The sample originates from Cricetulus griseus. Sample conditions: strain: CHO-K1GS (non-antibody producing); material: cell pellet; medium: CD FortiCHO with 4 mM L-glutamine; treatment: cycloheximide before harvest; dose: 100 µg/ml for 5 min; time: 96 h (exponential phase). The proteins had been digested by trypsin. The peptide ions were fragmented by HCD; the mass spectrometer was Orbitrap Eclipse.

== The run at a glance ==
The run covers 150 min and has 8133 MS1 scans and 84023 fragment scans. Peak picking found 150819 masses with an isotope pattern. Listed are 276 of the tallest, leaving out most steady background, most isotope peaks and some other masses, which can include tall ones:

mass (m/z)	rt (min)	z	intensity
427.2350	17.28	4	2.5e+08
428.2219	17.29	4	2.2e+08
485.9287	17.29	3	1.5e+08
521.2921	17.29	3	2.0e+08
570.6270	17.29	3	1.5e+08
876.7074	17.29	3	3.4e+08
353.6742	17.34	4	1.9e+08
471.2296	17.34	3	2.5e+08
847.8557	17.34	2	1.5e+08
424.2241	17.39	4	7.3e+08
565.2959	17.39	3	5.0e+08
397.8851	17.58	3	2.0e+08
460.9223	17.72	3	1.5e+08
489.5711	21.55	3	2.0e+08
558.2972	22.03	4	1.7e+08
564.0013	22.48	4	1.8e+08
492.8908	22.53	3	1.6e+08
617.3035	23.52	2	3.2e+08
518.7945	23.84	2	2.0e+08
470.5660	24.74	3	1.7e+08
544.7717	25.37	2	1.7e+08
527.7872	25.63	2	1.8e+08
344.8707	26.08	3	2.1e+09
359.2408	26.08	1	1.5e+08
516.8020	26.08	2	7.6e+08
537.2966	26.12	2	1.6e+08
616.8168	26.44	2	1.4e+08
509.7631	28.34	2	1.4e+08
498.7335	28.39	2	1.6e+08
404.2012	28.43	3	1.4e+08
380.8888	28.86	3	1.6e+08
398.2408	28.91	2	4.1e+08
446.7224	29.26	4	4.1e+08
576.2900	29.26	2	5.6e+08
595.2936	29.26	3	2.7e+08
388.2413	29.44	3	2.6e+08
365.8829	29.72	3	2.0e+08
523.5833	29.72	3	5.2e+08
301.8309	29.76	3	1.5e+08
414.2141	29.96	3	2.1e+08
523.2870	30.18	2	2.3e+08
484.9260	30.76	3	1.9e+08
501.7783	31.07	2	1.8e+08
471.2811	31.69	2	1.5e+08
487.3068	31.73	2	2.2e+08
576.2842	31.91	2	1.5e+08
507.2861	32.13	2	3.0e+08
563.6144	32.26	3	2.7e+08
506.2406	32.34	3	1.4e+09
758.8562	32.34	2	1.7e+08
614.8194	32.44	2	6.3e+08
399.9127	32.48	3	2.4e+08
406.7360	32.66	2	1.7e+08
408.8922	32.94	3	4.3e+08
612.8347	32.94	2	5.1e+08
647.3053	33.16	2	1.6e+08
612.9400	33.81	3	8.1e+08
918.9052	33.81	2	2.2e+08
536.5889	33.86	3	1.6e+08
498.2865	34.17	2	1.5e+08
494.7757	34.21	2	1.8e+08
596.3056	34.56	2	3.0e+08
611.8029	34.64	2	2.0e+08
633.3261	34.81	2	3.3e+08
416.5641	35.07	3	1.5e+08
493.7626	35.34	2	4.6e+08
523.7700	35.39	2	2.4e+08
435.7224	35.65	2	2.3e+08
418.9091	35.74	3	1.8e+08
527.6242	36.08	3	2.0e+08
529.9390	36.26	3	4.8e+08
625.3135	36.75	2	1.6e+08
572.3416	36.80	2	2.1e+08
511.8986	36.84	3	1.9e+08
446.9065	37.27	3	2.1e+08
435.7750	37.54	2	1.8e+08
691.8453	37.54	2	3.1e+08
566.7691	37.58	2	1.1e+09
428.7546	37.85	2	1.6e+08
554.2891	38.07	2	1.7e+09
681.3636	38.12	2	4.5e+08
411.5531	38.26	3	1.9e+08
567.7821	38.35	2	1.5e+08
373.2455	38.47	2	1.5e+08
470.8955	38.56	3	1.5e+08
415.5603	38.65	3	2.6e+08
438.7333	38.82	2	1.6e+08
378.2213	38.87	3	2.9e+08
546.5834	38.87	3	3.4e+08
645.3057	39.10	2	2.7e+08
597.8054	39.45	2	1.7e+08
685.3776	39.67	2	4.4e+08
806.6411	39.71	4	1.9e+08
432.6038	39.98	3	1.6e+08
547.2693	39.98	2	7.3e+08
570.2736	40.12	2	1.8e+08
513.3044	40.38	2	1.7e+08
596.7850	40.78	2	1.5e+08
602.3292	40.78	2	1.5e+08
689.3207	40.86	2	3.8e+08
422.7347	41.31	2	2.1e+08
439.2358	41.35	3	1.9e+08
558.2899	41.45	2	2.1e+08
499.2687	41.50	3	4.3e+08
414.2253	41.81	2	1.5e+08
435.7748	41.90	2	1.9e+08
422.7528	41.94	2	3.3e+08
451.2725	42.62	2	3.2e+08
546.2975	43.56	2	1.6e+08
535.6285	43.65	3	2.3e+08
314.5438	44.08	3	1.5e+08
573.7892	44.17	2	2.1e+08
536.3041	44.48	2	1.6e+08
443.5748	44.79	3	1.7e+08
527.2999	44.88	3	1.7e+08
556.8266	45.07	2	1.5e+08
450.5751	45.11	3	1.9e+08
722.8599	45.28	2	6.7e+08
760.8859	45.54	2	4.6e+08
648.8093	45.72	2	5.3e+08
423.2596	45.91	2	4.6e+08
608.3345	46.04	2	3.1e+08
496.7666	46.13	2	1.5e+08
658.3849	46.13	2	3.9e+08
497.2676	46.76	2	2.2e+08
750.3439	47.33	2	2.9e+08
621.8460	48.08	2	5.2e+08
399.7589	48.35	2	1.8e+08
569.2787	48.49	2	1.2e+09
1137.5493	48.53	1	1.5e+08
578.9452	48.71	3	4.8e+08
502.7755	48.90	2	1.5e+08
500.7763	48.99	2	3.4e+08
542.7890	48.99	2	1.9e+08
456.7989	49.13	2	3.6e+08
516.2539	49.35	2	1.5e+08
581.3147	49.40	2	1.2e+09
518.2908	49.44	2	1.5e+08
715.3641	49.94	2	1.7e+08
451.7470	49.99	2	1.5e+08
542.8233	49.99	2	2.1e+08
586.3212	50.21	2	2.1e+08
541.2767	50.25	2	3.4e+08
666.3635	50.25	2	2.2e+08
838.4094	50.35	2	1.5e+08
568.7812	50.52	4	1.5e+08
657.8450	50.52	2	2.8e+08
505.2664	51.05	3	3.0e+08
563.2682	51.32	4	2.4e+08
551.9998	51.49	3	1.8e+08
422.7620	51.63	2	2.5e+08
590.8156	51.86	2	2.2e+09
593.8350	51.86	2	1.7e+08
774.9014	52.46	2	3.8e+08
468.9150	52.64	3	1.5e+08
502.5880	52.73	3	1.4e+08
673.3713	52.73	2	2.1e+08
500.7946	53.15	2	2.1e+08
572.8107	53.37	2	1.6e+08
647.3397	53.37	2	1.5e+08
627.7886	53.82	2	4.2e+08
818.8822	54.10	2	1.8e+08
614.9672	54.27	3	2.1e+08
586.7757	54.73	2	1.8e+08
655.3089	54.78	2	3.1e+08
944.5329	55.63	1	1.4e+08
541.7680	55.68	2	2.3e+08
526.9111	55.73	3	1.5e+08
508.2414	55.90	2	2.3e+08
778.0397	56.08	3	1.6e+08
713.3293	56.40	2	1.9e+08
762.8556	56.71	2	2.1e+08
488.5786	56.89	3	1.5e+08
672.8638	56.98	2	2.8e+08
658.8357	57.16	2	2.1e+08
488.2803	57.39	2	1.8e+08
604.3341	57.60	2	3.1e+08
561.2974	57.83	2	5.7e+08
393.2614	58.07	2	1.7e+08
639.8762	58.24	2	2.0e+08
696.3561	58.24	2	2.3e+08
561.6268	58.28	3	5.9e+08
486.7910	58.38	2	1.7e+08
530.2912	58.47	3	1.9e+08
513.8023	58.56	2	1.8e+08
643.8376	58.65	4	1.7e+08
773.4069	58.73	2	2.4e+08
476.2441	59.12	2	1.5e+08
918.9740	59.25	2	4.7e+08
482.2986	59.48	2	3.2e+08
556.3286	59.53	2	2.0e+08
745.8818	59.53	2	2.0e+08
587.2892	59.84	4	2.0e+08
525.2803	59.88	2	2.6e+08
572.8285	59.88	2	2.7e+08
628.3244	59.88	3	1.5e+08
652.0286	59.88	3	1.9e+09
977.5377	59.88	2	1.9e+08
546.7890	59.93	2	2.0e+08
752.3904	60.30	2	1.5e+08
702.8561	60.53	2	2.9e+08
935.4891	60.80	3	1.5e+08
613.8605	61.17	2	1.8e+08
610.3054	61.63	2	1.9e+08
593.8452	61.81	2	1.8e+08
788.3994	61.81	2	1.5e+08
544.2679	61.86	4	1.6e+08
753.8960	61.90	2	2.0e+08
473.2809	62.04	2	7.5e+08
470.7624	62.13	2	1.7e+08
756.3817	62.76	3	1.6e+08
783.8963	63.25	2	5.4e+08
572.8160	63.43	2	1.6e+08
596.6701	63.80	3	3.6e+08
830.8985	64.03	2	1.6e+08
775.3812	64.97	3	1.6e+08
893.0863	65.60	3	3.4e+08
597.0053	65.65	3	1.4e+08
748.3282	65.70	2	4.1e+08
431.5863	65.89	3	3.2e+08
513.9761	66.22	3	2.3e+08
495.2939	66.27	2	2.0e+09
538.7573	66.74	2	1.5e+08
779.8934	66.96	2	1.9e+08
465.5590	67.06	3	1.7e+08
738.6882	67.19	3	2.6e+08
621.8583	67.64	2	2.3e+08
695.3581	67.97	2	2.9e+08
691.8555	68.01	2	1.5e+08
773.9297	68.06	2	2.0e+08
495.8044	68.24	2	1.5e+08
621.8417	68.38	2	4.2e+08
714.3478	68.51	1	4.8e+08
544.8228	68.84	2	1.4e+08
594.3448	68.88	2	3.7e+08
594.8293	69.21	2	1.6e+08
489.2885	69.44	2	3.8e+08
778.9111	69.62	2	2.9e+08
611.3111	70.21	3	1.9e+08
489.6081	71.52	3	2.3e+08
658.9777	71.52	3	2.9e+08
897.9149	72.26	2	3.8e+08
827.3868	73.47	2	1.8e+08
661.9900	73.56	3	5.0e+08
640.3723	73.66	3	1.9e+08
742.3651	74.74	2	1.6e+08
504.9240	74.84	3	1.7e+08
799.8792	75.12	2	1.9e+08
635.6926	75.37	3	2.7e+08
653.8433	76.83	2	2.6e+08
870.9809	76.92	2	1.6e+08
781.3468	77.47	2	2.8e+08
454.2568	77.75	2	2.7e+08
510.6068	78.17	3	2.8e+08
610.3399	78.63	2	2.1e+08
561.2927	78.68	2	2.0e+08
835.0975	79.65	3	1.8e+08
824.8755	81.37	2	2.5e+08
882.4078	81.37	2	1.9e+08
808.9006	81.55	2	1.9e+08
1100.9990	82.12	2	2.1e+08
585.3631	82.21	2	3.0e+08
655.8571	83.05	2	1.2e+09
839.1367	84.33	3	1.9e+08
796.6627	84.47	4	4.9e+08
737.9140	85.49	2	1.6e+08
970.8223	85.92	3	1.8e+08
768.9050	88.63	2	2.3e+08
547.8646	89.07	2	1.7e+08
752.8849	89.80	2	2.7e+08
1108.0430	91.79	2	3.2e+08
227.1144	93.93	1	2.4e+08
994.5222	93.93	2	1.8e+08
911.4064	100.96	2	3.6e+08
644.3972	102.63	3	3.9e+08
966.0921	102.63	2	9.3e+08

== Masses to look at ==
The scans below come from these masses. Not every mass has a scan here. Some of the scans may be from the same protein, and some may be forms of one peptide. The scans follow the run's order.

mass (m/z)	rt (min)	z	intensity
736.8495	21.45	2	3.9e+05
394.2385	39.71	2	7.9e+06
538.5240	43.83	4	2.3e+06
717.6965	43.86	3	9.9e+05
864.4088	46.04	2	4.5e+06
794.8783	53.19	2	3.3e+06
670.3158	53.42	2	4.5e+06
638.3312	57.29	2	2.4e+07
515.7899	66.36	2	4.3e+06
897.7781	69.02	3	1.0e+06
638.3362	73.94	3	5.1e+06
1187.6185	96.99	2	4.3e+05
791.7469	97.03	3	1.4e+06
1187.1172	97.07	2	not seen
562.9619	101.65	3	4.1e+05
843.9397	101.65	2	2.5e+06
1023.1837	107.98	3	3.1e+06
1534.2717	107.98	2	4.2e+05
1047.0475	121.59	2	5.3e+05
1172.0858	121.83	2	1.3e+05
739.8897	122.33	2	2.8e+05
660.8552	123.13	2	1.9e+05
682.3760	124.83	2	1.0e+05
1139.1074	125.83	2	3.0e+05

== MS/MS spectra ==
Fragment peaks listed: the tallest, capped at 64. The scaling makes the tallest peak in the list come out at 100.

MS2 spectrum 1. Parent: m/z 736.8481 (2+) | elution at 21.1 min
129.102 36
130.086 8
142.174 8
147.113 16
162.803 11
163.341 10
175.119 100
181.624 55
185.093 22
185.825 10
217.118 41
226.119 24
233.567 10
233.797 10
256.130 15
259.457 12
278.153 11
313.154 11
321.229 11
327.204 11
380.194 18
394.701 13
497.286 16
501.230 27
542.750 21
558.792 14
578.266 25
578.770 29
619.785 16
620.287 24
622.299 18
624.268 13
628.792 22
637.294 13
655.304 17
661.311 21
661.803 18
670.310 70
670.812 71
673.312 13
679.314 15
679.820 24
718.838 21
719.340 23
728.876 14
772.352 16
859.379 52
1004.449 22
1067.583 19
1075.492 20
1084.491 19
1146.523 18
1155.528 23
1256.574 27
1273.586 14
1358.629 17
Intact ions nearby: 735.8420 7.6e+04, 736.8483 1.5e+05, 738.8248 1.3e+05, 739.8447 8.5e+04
Interpreted peaks:
670.812: b13-H2O²⁺ M+1
670.310: b13-H2O²⁺
859.379: b8
217.118: y2
578.770: b11²⁺ M+1
501.230: b4
1256.574: b12
578.266: b11²⁺
620.287: b12-H2O²⁺ M+1
679.820: b13²⁺ M+1
1155.528: b11
628.792: b12²⁺
542.750: b10²⁺
1084.491: b10
619.785: b12-H2O²⁺
772.352: b7
679.314: b13²⁺
Peptide candidates:
1. KQEDPSSSPQATTP [very high, 99%]

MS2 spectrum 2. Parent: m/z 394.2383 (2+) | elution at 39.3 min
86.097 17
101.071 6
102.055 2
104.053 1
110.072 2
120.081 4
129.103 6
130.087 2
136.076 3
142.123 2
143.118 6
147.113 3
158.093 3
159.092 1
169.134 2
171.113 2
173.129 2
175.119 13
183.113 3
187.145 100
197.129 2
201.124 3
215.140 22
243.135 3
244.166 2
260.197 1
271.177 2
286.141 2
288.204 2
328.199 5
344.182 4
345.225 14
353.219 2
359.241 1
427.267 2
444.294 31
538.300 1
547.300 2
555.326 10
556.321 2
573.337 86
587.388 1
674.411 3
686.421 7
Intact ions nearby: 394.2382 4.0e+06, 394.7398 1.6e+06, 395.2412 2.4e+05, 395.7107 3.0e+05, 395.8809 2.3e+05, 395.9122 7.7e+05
Interpreted peaks:
187.145: a2
573.337: y5
444.294: y4
215.140: b2
86.097: immonium L/I
345.225: y3
175.119: y1
555.326: y5-H2O
686.421: y6
143.118: GI-CO internal
328.199: y3-NH3
344.182: b3
243.135: LE internal
158.093: y1-NH3
197.129: b2-H2O
171.113: GI internal
271.177: y2-NH3
286.141: EVG internal
102.055: immonium E
288.204: y2
427.267: y4-NH3
Peptide candidates:
1. TLEVGIR [very high, 99%]

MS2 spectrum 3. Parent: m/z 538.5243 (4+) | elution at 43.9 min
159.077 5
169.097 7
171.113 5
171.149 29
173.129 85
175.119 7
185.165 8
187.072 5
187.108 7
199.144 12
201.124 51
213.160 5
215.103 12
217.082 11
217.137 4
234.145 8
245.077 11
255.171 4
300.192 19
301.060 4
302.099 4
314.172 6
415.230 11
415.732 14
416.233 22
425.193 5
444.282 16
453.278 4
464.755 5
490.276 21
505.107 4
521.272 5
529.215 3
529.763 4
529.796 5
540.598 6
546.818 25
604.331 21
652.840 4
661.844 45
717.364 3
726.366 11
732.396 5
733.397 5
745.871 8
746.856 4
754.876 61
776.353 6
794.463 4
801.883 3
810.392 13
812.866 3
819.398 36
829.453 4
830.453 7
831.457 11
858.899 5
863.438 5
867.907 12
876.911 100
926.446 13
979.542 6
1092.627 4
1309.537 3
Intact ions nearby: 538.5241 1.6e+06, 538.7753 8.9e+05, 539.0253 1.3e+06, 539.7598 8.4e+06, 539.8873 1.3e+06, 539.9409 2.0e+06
Interpreted peaks:
876.911: y16²⁺
173.129: a2
754.876: y14²⁺
201.124: b2
661.844: y12²⁺
819.398: y15²⁺
171.149: VV-CO internal
546.818: y10²⁺
490.276: y9²⁺
604.331: y11²⁺
300.192: b3
444.282: y4
810.392: y15-H2O²⁺
926.446: y17²⁺
867.907: y16-H2O²⁺
215.103: VD internal
199.144: VV internal
726.366: y13²⁺
245.077: DE internal
217.082: DE-CO internal
185.165: LV-CO internal
234.145: y2
745.871: y14-H2O²⁺
187.108: VD-CO internal
979.542: y9
314.172: VVD internal
213.160: LV internal
171.113: LG internal
187.072: EG internal
159.077: EG-CO internal
794.463: y7
302.099: DEG internal
652.840: y12-H2O²⁺
1092.627: y10
717.364: y13-H2O²⁺
Peptide candidates:
1. SLVVDEGEDDLGQGRHPLSK [very high, 99%]

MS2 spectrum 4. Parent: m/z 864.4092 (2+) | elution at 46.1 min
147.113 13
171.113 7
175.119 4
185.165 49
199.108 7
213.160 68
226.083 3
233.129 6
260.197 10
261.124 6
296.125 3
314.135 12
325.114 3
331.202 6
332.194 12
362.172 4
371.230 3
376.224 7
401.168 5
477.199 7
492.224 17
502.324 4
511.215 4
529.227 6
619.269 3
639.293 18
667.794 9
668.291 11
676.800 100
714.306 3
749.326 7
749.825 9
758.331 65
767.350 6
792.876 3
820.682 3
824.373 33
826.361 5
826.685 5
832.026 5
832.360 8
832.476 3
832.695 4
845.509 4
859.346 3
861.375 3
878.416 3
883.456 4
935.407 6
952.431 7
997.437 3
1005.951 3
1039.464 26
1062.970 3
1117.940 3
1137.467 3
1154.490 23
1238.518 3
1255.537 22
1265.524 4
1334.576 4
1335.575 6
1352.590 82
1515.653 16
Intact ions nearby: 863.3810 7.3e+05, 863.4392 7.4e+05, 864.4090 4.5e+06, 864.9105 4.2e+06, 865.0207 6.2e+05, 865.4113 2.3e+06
Interpreted peaks:
676.800: y12²⁺
1352.590: y12
213.160: b2
758.331: y13²⁺
185.165: a2
824.373: y7
1039.464: y9
1154.490: y10
1255.537: y11
639.293: y5
492.224: y4
1515.653: y13
147.113: y1
314.135: PTD internal
332.194: y3
668.291: y12-NH3²⁺
749.825: y13-NH3²⁺
667.794: y12-H2O²⁺
952.431: y8
199.108: PT internal
171.113: PT-CO internal
376.224: b3
477.199: YPTD internal
749.326: y13-H2O²⁺
233.129: YP-CO internal
935.407: y8-NH3
529.227: PTDSQ internal
261.124: YP internal
767.350: y6
1335.575: y12-NH3
401.168: PTDS internal
1334.576: y12-H2O
362.172: YPT internal
296.125: PTD-H2O internal
1238.518: y11-NH3
1137.467: y10-NH3
619.269: y11-H2O²⁺
Peptide candidates:
1. VIYPTDSQGQFC(+57.02)GQK [very high, 99%]

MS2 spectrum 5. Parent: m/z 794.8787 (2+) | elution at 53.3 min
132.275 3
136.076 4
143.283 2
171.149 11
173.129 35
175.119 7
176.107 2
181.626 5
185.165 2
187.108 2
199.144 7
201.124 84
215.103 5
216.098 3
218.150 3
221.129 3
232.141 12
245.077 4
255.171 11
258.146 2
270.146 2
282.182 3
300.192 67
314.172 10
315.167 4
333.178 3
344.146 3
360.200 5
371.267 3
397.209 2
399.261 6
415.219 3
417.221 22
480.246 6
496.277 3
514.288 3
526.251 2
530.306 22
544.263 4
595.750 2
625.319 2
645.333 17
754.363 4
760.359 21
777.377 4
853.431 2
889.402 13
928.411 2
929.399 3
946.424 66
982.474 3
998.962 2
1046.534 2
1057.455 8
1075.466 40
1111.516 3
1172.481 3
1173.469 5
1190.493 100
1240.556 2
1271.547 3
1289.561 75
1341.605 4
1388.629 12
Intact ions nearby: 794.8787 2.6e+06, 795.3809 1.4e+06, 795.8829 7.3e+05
Compared with scan 3, this peptide measures about 562.33 Da lighter. Shared peaks include scan 3's b2 and b3. Moved by the same mass, divided by the ion's charge: that scan's y7 to 232.141 (y2 here), y9 to 417.221 (y4 here), y10 to 530.306 (y5 here), y16²⁺ to 595.750 (y11²⁺ here).
Interpreted peaks:
1190.493: y11
201.124: b2
1289.561: y12
300.192: b3
946.424: y9
1075.466: y10
173.129: a2
417.221: y4
530.306: y5
760.359: y7
645.333: y6
889.402: y8
232.141: y2
1388.629: y13
171.149: VV-CO internal
314.172: VVD internal
1057.455: y10-H2O
175.119: y1
199.144: VV internal
399.261: b4
1173.469: y11-NH3
215.103: VD internal
360.200: y3
245.077: DE internal
1172.481: y11-H2O
282.182: b3-H2O
344.146: VDE internal
1271.547: y12-H2O
371.267: a4
514.288: b5
496.277: b5-H2O
929.399: y9-NH3
928.411: y9-H2O
187.108: VD-CO internal
595.750: y11²⁺
625.319: b6-H2O
Peptide candidates:
1. SLVVDEGEDDLGQGR [very high, 99%]

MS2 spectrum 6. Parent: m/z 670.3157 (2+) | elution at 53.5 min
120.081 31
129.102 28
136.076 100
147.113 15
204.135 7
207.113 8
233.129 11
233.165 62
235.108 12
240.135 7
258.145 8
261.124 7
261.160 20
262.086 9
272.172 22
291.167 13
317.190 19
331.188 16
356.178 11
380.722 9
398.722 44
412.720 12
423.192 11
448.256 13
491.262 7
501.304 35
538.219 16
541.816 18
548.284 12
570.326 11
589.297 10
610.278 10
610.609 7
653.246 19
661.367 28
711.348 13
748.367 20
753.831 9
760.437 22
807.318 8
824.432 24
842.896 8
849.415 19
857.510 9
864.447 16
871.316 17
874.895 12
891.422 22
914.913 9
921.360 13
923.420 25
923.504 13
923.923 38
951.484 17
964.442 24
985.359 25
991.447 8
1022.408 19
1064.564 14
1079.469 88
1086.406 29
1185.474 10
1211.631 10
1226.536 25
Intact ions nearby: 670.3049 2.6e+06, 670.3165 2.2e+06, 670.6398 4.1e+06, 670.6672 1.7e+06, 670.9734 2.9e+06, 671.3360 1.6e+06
Interpreted peaks:
1079.469: y10
233.165: a2
501.304: y5
120.081: immonium F
129.102: y1-H2O
1226.536: y11
964.442: y9
748.367: y7
261.160: b2
849.415: y8
147.113: y1
291.167: y3
258.145: LSG internal
204.135: y2
240.135: LSG-H2O internal
Peptide candidates:
1. IFDDTSC(+57.02)PLSGK [very high, 99%]

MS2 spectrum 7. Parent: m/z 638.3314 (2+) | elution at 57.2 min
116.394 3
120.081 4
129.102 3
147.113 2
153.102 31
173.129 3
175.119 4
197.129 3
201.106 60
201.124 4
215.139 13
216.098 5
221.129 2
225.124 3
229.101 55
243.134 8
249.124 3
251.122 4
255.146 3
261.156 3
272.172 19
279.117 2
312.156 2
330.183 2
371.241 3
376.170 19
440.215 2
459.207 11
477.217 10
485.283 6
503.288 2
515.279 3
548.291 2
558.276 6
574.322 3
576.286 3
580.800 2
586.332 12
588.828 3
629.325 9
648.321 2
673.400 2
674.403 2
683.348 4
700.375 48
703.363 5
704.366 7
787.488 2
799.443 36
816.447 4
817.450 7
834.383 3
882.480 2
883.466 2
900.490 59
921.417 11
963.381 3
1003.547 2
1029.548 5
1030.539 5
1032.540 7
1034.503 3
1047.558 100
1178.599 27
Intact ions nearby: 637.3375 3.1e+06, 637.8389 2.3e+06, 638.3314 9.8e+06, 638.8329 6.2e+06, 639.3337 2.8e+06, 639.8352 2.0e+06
Interpreted peaks:
1047.558: y9
201.106: a2
900.490: y8
229.101: b2
700.375: y6
799.443: y7
1178.599: y10
272.172: y2
376.170: b3
586.332: y5
459.207: b4-H2O
477.217: b4
629.325: precursor-H2O²⁺
558.276: b5-H2O
485.283: y4
1030.539: y9-NH3
216.098: NT internal
1029.548: y9-H2O
120.081: immonium F
175.119: y1
201.124: TV internal
251.122: MF-CO internal
683.348: y6-NH3
371.241: y3
255.146: y2-NH3
173.129: TV-CO internal
197.129: VP internal
576.286: b5
249.124: FT internal
515.279: y9-H2O²⁺
883.466: y8-NH3
580.800: y10-H2O²⁺
279.117: MF internal
548.291: a5
221.129: FT-CO internal
882.480: y8-H2O
Peptide candidates:
1. PMFTVNTNVPR [very high, 99%]

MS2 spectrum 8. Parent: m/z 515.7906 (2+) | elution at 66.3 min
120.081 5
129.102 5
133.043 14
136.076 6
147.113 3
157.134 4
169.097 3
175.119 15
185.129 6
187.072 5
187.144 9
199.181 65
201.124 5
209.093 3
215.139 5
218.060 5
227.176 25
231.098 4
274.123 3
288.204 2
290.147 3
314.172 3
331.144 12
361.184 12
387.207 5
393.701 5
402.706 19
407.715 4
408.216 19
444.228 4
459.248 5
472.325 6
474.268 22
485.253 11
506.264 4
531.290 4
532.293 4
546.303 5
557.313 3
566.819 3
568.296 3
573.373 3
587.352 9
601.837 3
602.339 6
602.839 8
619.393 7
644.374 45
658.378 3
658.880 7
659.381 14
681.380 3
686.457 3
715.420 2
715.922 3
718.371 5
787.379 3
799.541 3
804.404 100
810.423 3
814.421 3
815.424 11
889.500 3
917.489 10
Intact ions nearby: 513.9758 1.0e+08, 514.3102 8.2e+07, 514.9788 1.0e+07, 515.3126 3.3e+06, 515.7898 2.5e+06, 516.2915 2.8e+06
Interpreted peaks:
804.404: y7
199.181: a2
644.374: y6
227.176: b2
474.268: y4
402.706: y7²⁺
175.119: y1
133.043: immonium C(cam)
331.144: LC(+57.02)G internal
361.184: y3
917.489: y8
587.352: y5
185.129: LA internal
387.207: b3
459.248: y8²⁺
218.060: C(+57.02)G internal
187.072: AD internal
393.701: y7-H2O²⁺
444.228: b4
157.134: LA-CO internal
557.313: b5
787.379: y7-NH3
274.123: LC(+57.02) internal
290.147: y2
Peptide candidates:
1. LLC(+57.02)GLLADR [very high, 99%]

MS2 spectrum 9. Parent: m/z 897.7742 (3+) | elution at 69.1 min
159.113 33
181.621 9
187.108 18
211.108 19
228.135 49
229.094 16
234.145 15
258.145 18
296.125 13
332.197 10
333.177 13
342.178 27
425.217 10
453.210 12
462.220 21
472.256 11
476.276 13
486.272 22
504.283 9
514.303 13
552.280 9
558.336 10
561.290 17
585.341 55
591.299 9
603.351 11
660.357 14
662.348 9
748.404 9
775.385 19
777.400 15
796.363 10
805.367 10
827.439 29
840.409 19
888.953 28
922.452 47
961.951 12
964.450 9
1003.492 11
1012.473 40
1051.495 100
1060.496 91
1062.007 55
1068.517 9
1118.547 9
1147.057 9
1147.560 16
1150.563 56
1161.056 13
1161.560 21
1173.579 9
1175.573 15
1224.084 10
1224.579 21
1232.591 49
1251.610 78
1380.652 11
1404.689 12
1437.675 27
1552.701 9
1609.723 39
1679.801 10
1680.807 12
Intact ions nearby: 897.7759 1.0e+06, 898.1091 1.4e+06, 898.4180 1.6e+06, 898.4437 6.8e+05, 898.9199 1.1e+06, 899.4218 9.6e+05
Interpreted peaks:
1060.496: y9
1062.007: y19²⁺
228.135: b2
1232.591: y23²⁺
1012.473: y18²⁺
342.178: b3
1224.579: y23-NH3²⁺ M+1
211.108: b2-NH3
840.409: y15²⁺
229.094: NGG internal
1147.560: y21²⁺ M+1
1175.573: y22²⁺
234.145: y2
476.276: y4
1680.807: y15 M+1
961.951: y17²⁺
1679.801: y15
1224.084: y23-NH3²⁺
1173.579: y10
591.299: y5
1118.547: y20²⁺
1147.057: y21²⁺
552.280: b6-NH3
Peptide candidates:
1. VQNGGIVTENPASNHLPGWEDIESK [very high, 99%]
Likely interfering peptide: SVGDGETVEFDVVEGEK (2+), giving b2 187.108, y3 333.177, y4 462.220, y5 561.290, y6 660.357, y7 775.385, y8 922.452, y9 1051.495, y10 1150.563, y11 1251.610, y12 1380.652, y13 1437.675, y14 1552.701, y15 1609.723

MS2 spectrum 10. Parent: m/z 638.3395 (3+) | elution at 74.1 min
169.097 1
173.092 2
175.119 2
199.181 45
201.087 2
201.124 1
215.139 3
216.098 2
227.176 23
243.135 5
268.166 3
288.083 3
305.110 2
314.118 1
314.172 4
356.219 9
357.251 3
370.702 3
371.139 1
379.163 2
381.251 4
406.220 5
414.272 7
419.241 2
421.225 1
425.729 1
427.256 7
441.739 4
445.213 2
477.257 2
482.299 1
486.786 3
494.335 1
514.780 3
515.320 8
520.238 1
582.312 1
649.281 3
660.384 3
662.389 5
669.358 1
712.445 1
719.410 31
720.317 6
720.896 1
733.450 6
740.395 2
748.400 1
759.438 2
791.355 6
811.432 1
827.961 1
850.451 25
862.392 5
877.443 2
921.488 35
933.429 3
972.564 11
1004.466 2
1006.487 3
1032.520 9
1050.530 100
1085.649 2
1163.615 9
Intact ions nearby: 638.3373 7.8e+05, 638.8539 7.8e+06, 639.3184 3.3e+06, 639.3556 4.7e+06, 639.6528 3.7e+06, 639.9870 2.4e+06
Interpreted peaks:
972.564: y8
733.450: y13²⁺
486.786: y8²⁺
660.384: y5
288.083: b3
1085.649: y9
175.119: y1
Peptide candidates:
1. DGDC(+57.02)PAVIIPSKPLFQR [high, 90%]
Likely interfering peptide: IIEAMGFTGPLK (2+), giving b2 227.176, b3 356.219, y3 357.251, y4 414.272, b4 427.256, y5 515.320, y6 662.389, y7 719.410, y8 850.451, y9 921.488, y10 1050.530, y11 1163.615

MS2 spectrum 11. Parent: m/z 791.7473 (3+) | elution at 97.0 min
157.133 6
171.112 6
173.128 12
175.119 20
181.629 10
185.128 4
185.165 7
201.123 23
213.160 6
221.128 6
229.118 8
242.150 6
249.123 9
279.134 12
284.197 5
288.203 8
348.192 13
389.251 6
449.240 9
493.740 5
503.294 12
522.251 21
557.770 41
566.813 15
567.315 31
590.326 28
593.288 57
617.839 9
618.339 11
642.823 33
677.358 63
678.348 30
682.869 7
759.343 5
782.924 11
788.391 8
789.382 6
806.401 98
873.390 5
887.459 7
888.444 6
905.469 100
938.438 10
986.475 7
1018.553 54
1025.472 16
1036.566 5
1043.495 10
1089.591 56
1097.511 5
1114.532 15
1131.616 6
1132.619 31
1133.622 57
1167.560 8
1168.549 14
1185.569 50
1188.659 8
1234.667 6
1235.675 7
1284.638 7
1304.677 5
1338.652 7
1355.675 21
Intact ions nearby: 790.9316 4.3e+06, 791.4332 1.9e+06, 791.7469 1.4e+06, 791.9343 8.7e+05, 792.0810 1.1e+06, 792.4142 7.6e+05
Interpreted peaks:
905.469: y8
806.401: y7
677.358: y6
1089.591: y10
1018.553: y9
1185.569: b13
590.326: y5
201.123: VE-CO internal
1355.675: b15
175.119: y1
1114.532: b12
1168.549: b13-NH3
503.294: y4
1043.495: b11
229.118: VE internal
788.391: y7-H2O
1188.659: y11
1167.560: b13-H2O
288.203: y2
185.165: IV-CO internal
887.459: y8-H2O
1284.638: b14
1338.652: b15-NH3
986.475: b10
242.150: QL internal
157.133: AI-CO internal
888.444: y8-NH3
389.251: y3
789.382: y7-NH3
213.160: IV internal
171.112: LG internal
284.197: VAI internal
759.343: b8
1097.511: b12-NH3
873.390: b9
185.128: AI internal
Peptide candidates:
1. GMGSGQLQNLGAAVAIVESSNTIR [very high, 99%]

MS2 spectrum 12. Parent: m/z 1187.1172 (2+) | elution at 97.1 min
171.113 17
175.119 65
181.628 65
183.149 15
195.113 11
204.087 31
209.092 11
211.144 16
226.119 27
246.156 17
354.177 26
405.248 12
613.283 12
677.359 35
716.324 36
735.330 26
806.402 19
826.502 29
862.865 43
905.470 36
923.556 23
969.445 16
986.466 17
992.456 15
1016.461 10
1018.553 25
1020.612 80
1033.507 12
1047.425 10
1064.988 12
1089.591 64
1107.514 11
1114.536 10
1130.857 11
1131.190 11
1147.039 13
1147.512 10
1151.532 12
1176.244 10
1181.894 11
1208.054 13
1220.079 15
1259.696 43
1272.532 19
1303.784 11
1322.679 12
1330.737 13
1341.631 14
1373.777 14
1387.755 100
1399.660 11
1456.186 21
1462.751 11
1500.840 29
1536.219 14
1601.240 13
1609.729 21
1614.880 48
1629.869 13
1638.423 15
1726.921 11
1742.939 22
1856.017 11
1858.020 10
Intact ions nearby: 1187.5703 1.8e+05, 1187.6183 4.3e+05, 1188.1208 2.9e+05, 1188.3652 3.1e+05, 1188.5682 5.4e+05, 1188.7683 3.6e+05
Same neutral mass as scan 11, at another charge and at about the same time. Recurring here: scan 11's b10, b12, y1, y6, y7, y8, y9 and y10.
Interpreted peaks:
1387.755: y14
175.119: y1
1089.591: y10
1614.880: y16
1259.696: y12
905.470: y8
677.359: y6
1500.840: y15
1018.553: y9
1742.939: y17
806.402: y7
986.466: b10
969.445: b10-NH3
1330.737: y13
613.283: b7-H2O
1856.017: y18
1114.536: b12
Peptide candidates:
1. GMGSGQLQNLGAAVAIVESSNTIR [very high, 99%]

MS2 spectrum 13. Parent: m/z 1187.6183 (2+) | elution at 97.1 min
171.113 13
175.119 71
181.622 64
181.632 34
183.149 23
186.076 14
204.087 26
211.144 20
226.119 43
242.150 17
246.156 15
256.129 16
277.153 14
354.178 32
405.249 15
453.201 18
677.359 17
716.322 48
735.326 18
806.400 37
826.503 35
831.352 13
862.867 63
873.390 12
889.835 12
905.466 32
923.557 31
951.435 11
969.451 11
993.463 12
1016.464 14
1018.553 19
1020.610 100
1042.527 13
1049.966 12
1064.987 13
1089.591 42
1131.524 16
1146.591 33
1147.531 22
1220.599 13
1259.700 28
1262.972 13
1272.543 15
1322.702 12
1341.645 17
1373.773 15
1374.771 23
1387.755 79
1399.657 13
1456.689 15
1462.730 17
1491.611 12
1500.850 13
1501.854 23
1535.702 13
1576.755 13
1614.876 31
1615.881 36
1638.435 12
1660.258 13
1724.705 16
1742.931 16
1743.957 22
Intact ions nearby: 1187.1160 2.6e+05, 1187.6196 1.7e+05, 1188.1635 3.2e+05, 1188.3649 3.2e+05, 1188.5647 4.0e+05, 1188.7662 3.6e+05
Interpreted peaks:
1387.755: y14
175.119: y1
1089.591: y10
806.400: y7
1615.881: y16 M+1
905.466: y8
1614.876: y16
1259.700: y12
1501.854: y15 M+1
1018.553: y9
242.150: LGA internal
677.359: y6
1742.931: y17
1500.850: y15
873.390: b9
969.451: b10-NH3
Peptide candidates:
1. GMGSGQLQNLGAAVAIVESSNTIR at M+1 [high, 90%]

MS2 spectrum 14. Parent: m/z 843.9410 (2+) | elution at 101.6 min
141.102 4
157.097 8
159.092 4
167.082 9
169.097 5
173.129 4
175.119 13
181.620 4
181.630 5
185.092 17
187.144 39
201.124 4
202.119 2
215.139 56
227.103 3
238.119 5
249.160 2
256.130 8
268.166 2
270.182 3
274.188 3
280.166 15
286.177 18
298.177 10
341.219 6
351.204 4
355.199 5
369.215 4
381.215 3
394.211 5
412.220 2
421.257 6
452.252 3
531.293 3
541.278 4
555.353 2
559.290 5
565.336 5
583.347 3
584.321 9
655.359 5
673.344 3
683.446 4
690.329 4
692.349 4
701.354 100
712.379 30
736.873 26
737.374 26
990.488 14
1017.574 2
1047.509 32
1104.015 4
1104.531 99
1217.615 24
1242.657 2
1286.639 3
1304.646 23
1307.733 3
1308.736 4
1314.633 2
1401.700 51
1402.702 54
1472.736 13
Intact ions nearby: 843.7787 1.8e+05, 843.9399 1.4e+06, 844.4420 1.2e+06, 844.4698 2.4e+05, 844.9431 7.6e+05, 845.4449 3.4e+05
Interpreted peaks:
701.354: y13²⁺
1104.531: y10
215.139: b2
1402.702: y13 M+1
1401.700: y13
187.144: a2
1047.509: y9
712.379: y6
737.374: y14²⁺ M+1
736.873: y14²⁺
1217.615: y11
1304.646: y12
286.177: b3
185.092: PS internal
280.166: PSL-H2O internal
990.488: y8
175.119: y1
1472.736: y14
298.177: PSL internal
167.082: PS-H2O internal
584.321: y4
157.097: PS-CO internal
256.130: APS internal
421.257: y3
559.290: PSLGGF internal
355.199: PSLG internal
565.336: b6-H2O
238.119: APS-H2O internal
169.097: AP internal
655.359: y5
173.129: SL-CO internal
141.102: AP-CO internal
692.349: y13-H2O²⁺
369.215: LAPS internal
201.124: SL internal
583.347: b6
274.188: y2
452.252: b5-H2O
1286.639: y12-H2O
555.353: a6
268.166: b3-H2O
412.220: PSLGG internal
Peptide candidates:
1. TLAPSLGGFMGAYFVR [very high, 99%]

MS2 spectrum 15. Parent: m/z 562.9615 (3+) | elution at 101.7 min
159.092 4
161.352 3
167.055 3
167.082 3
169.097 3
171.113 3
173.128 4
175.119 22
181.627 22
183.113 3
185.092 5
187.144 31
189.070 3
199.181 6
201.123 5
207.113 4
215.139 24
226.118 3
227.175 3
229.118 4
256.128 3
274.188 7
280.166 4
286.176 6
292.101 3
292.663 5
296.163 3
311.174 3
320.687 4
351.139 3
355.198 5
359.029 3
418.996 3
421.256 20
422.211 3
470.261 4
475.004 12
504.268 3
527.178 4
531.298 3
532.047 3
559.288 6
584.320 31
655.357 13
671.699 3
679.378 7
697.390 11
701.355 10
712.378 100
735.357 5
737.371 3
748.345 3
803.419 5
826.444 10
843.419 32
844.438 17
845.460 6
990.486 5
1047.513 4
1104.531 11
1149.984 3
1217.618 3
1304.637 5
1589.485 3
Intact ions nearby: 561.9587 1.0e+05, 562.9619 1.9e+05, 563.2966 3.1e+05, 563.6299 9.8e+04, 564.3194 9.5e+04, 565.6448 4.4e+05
The same neutral mass as scan 14, at another charge and at about the same time. The peaks in common include scan 14's y5, y6, y8, y9, y10, y11, y12 and y13²⁺.
Interpreted peaks:
712.378: y6
843.419: y7
187.144: a2
584.320: y4
215.139: b2
175.119: y1
421.256: y3
655.357: y5
1104.531: y10
697.390: b8
826.444: b9-H2O
701.355: y13²⁺
274.188: y2
679.378: b8-H2O
286.176: b3
559.288: PSLGGF internal
292.663: y4²⁺
1304.637: y12
355.198: PSLG internal
185.092: PS internal
990.486: y8
201.123: SL internal
1047.513: y9
470.261: b5
173.128: SL-CO internal
422.211: y7²⁺
169.097: AP internal
1217.618: y11
189.070: MG internal
256.128: APS internal
183.113: SL-H2O internal
171.113: LG internal
167.082: PS-H2O internal
Peptide candidates:
1. TLAPSLGGFMGAYFVR [very high, 99%]

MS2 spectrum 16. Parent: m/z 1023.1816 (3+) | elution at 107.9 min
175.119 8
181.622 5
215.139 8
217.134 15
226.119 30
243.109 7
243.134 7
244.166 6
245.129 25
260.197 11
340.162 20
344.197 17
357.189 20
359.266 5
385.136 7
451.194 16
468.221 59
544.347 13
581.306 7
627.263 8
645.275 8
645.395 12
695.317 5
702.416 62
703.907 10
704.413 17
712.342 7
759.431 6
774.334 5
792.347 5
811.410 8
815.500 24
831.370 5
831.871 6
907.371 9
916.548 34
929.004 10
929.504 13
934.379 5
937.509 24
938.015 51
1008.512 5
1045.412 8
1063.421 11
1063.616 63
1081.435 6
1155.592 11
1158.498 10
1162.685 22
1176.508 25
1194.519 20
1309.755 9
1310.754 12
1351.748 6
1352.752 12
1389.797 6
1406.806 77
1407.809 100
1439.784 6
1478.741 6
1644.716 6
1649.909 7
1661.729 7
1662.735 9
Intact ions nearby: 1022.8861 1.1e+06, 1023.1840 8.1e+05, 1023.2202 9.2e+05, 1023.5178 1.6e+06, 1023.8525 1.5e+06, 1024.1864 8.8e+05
Interpreted peaks:
1407.809: y13 M+1
1406.806: y13
1063.616: y10
702.416: y7
468.221: PQNQ internal
938.015: y17²⁺ M+1
916.548: y9
226.119: PQ internal
1176.508: b11-H2O
245.129: PF internal
815.500: y8
937.509: y17²⁺
1162.685: y11
1194.519: b11
340.162: PQN internal
344.197: PFV internal
217.134: PF-CO internal
544.347: y5
929.504: y17-NH3²⁺ M+1
645.395: y6
1310.754: y12 M+1
1063.421: b10-H2O
260.197: y2
929.004: y17-NH3²⁺
703.907: y13²⁺
907.371: b8
1662.735: b15 M+1
1309.755: y12
645.275: b6
627.263: b6-H2O
215.139: a2
1661.729: b15
243.134: b2
243.109: QN internal
712.342: PQNQPF internal
1644.716: b15-NH3
244.166: y4²⁺
1081.435: b10
792.347: b7
359.266: y3
774.334: b7-H2O
Peptide candidates:
1. LEDGTEFDSSLPQNQPFVFTLGTGQVIK [very high, 99%]

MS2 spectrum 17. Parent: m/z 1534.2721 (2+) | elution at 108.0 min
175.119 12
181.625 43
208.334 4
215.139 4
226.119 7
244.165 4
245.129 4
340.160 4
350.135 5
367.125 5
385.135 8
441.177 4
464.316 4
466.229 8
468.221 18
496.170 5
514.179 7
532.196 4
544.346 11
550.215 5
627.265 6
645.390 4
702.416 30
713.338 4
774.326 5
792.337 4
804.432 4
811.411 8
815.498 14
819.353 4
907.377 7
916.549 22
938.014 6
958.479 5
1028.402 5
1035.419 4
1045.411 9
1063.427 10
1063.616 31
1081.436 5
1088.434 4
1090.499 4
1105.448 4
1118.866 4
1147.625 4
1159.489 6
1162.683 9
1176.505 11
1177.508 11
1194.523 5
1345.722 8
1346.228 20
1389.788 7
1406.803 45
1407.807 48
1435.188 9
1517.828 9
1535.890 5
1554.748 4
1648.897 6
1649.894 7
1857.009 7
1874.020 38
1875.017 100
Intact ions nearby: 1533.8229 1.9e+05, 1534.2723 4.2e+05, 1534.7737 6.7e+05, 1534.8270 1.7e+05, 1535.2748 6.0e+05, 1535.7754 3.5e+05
Same neutral mass as scan 16, at another charge and at about the same time. Recurring here: scan 16's y5, y6, y7, y8, y9, y10, y11 and y13.
Interpreted peaks:
1407.807: y13 M+1
1406.803: y13
1874.020: y17
1063.616: y10
702.416: y7
916.549: y9
468.221: PQNQ internal
815.498: y8
1177.508: b11-H2O M+1
544.346: y5
1176.505: b11-H2O
1063.427: b10-H2O
1517.828: y14-NH3
1162.683: y11
1649.894: y15 M+1
1857.009: y17-NH3
1389.788: y13-NH3
907.377: b8
627.265: b6-H2O
1648.897: y15
350.135: FDS internal
774.326: b7-H2O
1081.436: b10
1194.523: b11
645.390: y6
792.337: b7
340.160: PQN internal
215.139: a2
Peptide candidates:
1. LEDGTEFDSSLPQNQPFVFTLGTGQVIK [high, 90%]

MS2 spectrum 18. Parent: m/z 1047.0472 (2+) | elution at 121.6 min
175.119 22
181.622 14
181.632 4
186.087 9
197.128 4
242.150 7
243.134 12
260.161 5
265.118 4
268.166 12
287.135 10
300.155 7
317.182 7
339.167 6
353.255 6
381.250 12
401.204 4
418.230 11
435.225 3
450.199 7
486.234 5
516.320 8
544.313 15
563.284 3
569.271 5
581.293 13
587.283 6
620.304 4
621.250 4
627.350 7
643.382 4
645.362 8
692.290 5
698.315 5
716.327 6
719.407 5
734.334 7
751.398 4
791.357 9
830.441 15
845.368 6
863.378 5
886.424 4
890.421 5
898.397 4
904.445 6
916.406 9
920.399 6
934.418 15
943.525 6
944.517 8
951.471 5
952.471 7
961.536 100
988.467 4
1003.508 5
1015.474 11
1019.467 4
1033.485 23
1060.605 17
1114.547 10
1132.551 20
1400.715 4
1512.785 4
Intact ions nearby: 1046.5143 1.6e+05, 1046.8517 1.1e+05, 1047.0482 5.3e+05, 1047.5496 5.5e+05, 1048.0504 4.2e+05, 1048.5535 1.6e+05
Interpreted peaks:
961.536: y9
1033.485: b10
1132.551: b11
1060.605: y10
544.313: PLGLY internal
934.418: b9
581.293: y5
243.134: b2
268.166: PLG internal
381.250: PLGL internal
1015.474: b10-H2O
418.230: y4
1114.547: b11-H2O
287.135: TGQ internal
916.406: b9-H2O
186.087: GQ internal
645.362: PLGLYT internal
944.517: y9-NH3
450.199: YTGQ internal
242.150: y2-H2O
300.155: b3
734.334: b7
317.182: y3
587.283: b6-H2O
339.167: b4-H2O
845.368: b8-H2O
943.525: y9-H2O
716.327: b7-H2O
486.234: b5-H2O
260.161: y2
863.378: b8
751.398: y7
401.204: y4-NH3
197.128: VP internal
265.118: YT internal
1512.785: b15
563.284: y5-H2O
435.225: GLYT internal
Peptide candidates:
1. ELGGFTEEAVVPLGLYTGQL [very high, 99%]

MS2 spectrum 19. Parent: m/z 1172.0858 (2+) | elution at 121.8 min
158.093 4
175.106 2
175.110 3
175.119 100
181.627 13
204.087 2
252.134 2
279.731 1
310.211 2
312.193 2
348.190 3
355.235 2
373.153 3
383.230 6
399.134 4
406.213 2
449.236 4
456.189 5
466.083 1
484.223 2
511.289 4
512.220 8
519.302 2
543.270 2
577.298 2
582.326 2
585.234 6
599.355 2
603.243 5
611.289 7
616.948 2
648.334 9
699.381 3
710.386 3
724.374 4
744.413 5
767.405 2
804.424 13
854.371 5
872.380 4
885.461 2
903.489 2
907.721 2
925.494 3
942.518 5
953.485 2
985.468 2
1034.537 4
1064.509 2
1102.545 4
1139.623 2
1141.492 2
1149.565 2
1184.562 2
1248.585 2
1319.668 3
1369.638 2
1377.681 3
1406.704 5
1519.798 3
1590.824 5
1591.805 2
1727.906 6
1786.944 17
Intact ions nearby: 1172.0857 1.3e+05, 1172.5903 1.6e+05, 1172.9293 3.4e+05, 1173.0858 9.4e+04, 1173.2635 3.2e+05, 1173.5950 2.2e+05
Interpreted peaks:
512.220: b5
611.289: b6
942.518: y8
744.413: y6
724.374: b7
1102.545: y9
399.134: b4
925.494: y8-NH3
1377.681: y11
484.223: a5
519.302: y4
406.213: y3
Peptide candidates:
1. C(+39.99)ASPLVLLEFQC(+57.02)PTPQIC(+57.02)VK [very low, 35%]

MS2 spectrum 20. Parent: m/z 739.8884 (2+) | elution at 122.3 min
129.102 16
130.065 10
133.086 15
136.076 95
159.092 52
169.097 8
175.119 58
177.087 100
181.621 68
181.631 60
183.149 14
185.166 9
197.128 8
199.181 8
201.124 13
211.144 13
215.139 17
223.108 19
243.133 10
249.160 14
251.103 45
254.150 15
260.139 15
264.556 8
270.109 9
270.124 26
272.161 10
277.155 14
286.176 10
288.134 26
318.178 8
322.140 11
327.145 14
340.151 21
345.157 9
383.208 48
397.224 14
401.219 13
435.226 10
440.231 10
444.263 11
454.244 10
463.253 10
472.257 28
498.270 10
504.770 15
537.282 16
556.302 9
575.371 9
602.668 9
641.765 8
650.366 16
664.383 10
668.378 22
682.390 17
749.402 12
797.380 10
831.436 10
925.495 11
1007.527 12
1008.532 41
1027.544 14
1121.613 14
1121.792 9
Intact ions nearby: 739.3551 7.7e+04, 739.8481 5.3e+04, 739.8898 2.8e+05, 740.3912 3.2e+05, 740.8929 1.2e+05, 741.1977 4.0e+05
Interpreted peaks:
177.087: y2
136.076: immonium Y
159.092: immonium W
383.208: b3-H2O
251.103: YS internal
1008.532: b9-H2O
472.257: b4
270.124: b2-H2O
288.134: b2
668.378: PIWGTL internal
340.151: y3
223.108: YS-CO internal
682.390: b6
215.139: TL internal
260.139: a2
254.150: GTL-H2O internal
397.224: PIW internal
327.145: WGT-H2O internal
277.155: LY internal
249.160: LY-CO internal
183.149: PI-CO internal
1121.613: b10-H2O
211.144: PI internal
401.219: b3
1007.527: y9
322.140: y3-H2O
925.495: b8
444.263: a4
664.383: b6-H2O
797.380: y7
454.244: b4-H2O
272.161: GTL internal
286.176: TLA internal
435.226: y4-H2O
345.157: WGT internal
169.097: AP internal
197.128: TL-H2O internal
Peptide candidates:
1. WTLAPIWGTLYSA [very high, 99%]

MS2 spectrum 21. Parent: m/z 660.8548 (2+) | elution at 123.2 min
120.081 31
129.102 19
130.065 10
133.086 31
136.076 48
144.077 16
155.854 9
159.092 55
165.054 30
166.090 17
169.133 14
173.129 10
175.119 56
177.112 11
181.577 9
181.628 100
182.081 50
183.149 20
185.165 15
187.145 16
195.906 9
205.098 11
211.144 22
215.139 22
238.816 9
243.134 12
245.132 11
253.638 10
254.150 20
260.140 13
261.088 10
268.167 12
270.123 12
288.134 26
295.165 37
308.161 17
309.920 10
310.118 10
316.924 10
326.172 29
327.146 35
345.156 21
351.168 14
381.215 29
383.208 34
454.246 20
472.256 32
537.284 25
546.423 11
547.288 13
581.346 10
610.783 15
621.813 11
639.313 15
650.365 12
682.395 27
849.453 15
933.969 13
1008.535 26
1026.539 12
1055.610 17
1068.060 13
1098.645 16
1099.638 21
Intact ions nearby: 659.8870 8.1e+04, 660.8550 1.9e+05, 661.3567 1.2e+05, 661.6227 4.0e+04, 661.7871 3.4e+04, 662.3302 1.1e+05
Relative to scan 20, the neutral mass is about 158.07 Da lighter. Shared peaks include scan 20's b2, b4 and b6. Moved by the same mass: scan 20's y3 to 182.081 (y1 here), y7 to 639.313 (y5 here), y9 to 849.453 (y7 here).
Interpreted peaks:
159.092: immonium W
182.081: y1
136.076: immonium Y
295.165: y2
327.146: WGT-H2O internal
383.208: b3-H2O
472.256: b4
682.395: b6
1008.535: b9-H2O
288.134: b2
345.156: WGT internal
454.246: b4-H2O
849.453: y7
639.313: y5
260.140: a2
1026.539: b9
270.123: b2-H2O
Peptide candidates:
1. WTLAPIWGTLY [very high, 99%]

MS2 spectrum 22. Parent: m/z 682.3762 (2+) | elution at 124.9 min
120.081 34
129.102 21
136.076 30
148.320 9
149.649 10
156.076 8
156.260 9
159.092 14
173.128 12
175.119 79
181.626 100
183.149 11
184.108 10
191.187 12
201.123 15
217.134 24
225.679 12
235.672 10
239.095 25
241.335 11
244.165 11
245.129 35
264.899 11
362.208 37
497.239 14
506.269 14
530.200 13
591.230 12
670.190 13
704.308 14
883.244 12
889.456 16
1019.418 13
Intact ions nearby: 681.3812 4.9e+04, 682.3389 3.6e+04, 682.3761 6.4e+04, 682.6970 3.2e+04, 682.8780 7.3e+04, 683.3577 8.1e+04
Interpreted peaks: no ion series assigned
Peptide candidates: none found

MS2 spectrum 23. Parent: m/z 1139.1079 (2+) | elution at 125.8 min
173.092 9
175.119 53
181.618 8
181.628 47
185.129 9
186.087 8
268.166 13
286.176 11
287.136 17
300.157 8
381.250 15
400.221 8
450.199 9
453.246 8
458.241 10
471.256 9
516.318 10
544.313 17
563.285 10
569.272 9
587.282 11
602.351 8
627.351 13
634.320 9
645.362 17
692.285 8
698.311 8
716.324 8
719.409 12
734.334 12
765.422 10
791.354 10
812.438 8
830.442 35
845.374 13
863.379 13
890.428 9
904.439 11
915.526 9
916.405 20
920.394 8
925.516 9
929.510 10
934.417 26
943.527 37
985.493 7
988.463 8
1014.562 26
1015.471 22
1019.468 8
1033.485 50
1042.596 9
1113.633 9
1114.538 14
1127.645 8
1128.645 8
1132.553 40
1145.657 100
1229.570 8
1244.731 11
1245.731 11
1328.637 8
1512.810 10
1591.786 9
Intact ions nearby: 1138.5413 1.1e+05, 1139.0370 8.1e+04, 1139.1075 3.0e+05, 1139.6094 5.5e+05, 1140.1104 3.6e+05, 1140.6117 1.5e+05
Relative to scan 18, this peptide measures about 184.12 Da heavier. Recurring here: that scan's b3, b7, b8, b9, b10, b11 and b15. Shifted by that mass: that scan's y4 to 602.351 (y6 here), y5 to 765.422 (y7 here), y9 to 1145.657 (y11 here), y10 to 1244.731 (y12 here).
Interpreted peaks:
1145.657: y11
1033.485: b10
1132.553: b11
934.417: b9
1015.471: b10-H2O
916.405: b9-H2O
287.136: TGQ internal
645.362: PLGLYT internal
544.313: PLGLY internal
381.250: PLGL internal
1114.538: b11-H2O
845.374: b8-H2O
268.166: PLG internal
863.379: b8
734.334: b7
1245.731: y12 M+1
1244.731: y12
587.282: b6-H2O
765.422: y7
1512.810: b15
450.199: YTGQ internal
185.129: y2-H2O
300.157: b3
400.221: TGQL internal
716.324: b7-H2O
602.351: y6
1128.645: y11-H2O M+1
1127.645: y11-H2O
Peptide candidates:
1. ELGGFTEEAVVPLGLYTGQLAL [high, 90%]

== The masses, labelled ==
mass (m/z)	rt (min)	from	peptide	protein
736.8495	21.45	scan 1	KQEDPSSSPQATTP	Slc19a2
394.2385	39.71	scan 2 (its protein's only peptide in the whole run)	TLEVGIR	C3H19orf53 (rests on one peptide)
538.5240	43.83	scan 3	SLVVDEGEDDLGQGRHPLSK	Ccs
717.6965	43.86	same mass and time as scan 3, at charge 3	SLVVDEGEDDLGQGRHPLSK	Ccs
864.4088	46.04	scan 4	VIYPTDSQGQFC(+57.02)GQK	Slc44a2
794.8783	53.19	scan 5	SLVVDEGEDDLGQGR	Ccs
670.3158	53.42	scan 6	IFDDTSC(+57.02)PLSGK	Slc44a2
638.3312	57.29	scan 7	PMFTVNTNVPR	Mif
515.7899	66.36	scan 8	LLC(+57.02)GLLADR	Mif
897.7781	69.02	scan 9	VQNGGIVTENPASNHLPGWEDIESK	Slc19a2
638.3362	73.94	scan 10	DGDC(+57.02)PAVIIPSKPLFQR	Slc44a2
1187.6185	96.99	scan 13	GMGSGQLQNLGAAVAIVESSNTIR at M+1	Ccs
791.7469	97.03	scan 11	GMGSGQLQNLGAAVAIVESSNTIR	Ccs
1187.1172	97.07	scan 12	GMGSGQLQNLGAAVAIVESSNTIR	Ccs
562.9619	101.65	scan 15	TLAPSLGGFMGAYFVR	Tspo
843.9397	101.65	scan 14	TLAPSLGGFMGAYFVR	Tspo
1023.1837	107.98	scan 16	LEDGTEFDSSLPQNQPFVFTLGTGQVIK	Fkbp2
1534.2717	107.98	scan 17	LEDGTEFDSSLPQNQPFVFTLGTGQVIK	Fkbp2
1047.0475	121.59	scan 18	ELGGFTEEAVVPLGLYTGQL	Tspo
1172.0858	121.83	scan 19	C(+39.99)ASPLVLLEFQC(+57.02)PTPQIC(+57.02)VK (only a guess)	Slc44a2, if the peptide is right
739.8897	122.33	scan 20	WTLAPIWGTLYSA	Tspo
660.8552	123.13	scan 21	WTLAPIWGTLY	Tspo
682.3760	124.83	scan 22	not assigned	-
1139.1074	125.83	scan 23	ELGGFTEEAVVPLGLYTGQLAL	Tspo

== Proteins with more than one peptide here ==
- Scans 1 and 9: 2 peptides of Thiamine transporter 1 (Slc19a2, A0A8C2MPP1). These scans cover residues 232-256 and 484-497 of its 497 residues.
- Scans 3, 5, 11, 12 and 13: 3 peptides of Copper chaperone for superoxide dismutase (Ccs, G3I4K4). These scans cover residues 77-100 and 197-216 of its 274 residues.
- Scans 4, 6 and 10: 3 peptides of Choline transporter-like protein (Slc44a2, A0A9J7GV06). These scans cover residues 86-100, 178-194 and 418-429 of its 729 residues. Scan 19 may belong here too.
- Scans 7 and 8: 2 peptides of Macrophage migration inhibitory factor (Mif, G3HY08). These scans cover residues 2-12 and 79-87 of its 115 residues.
- Scans 14, 15, 18, 20, 21 and 23: 5 peptides of Translocator protein (Tspo, G3HXT9). These scans cover residues 12-27, 47-59 and 70-91 of its 169 residues.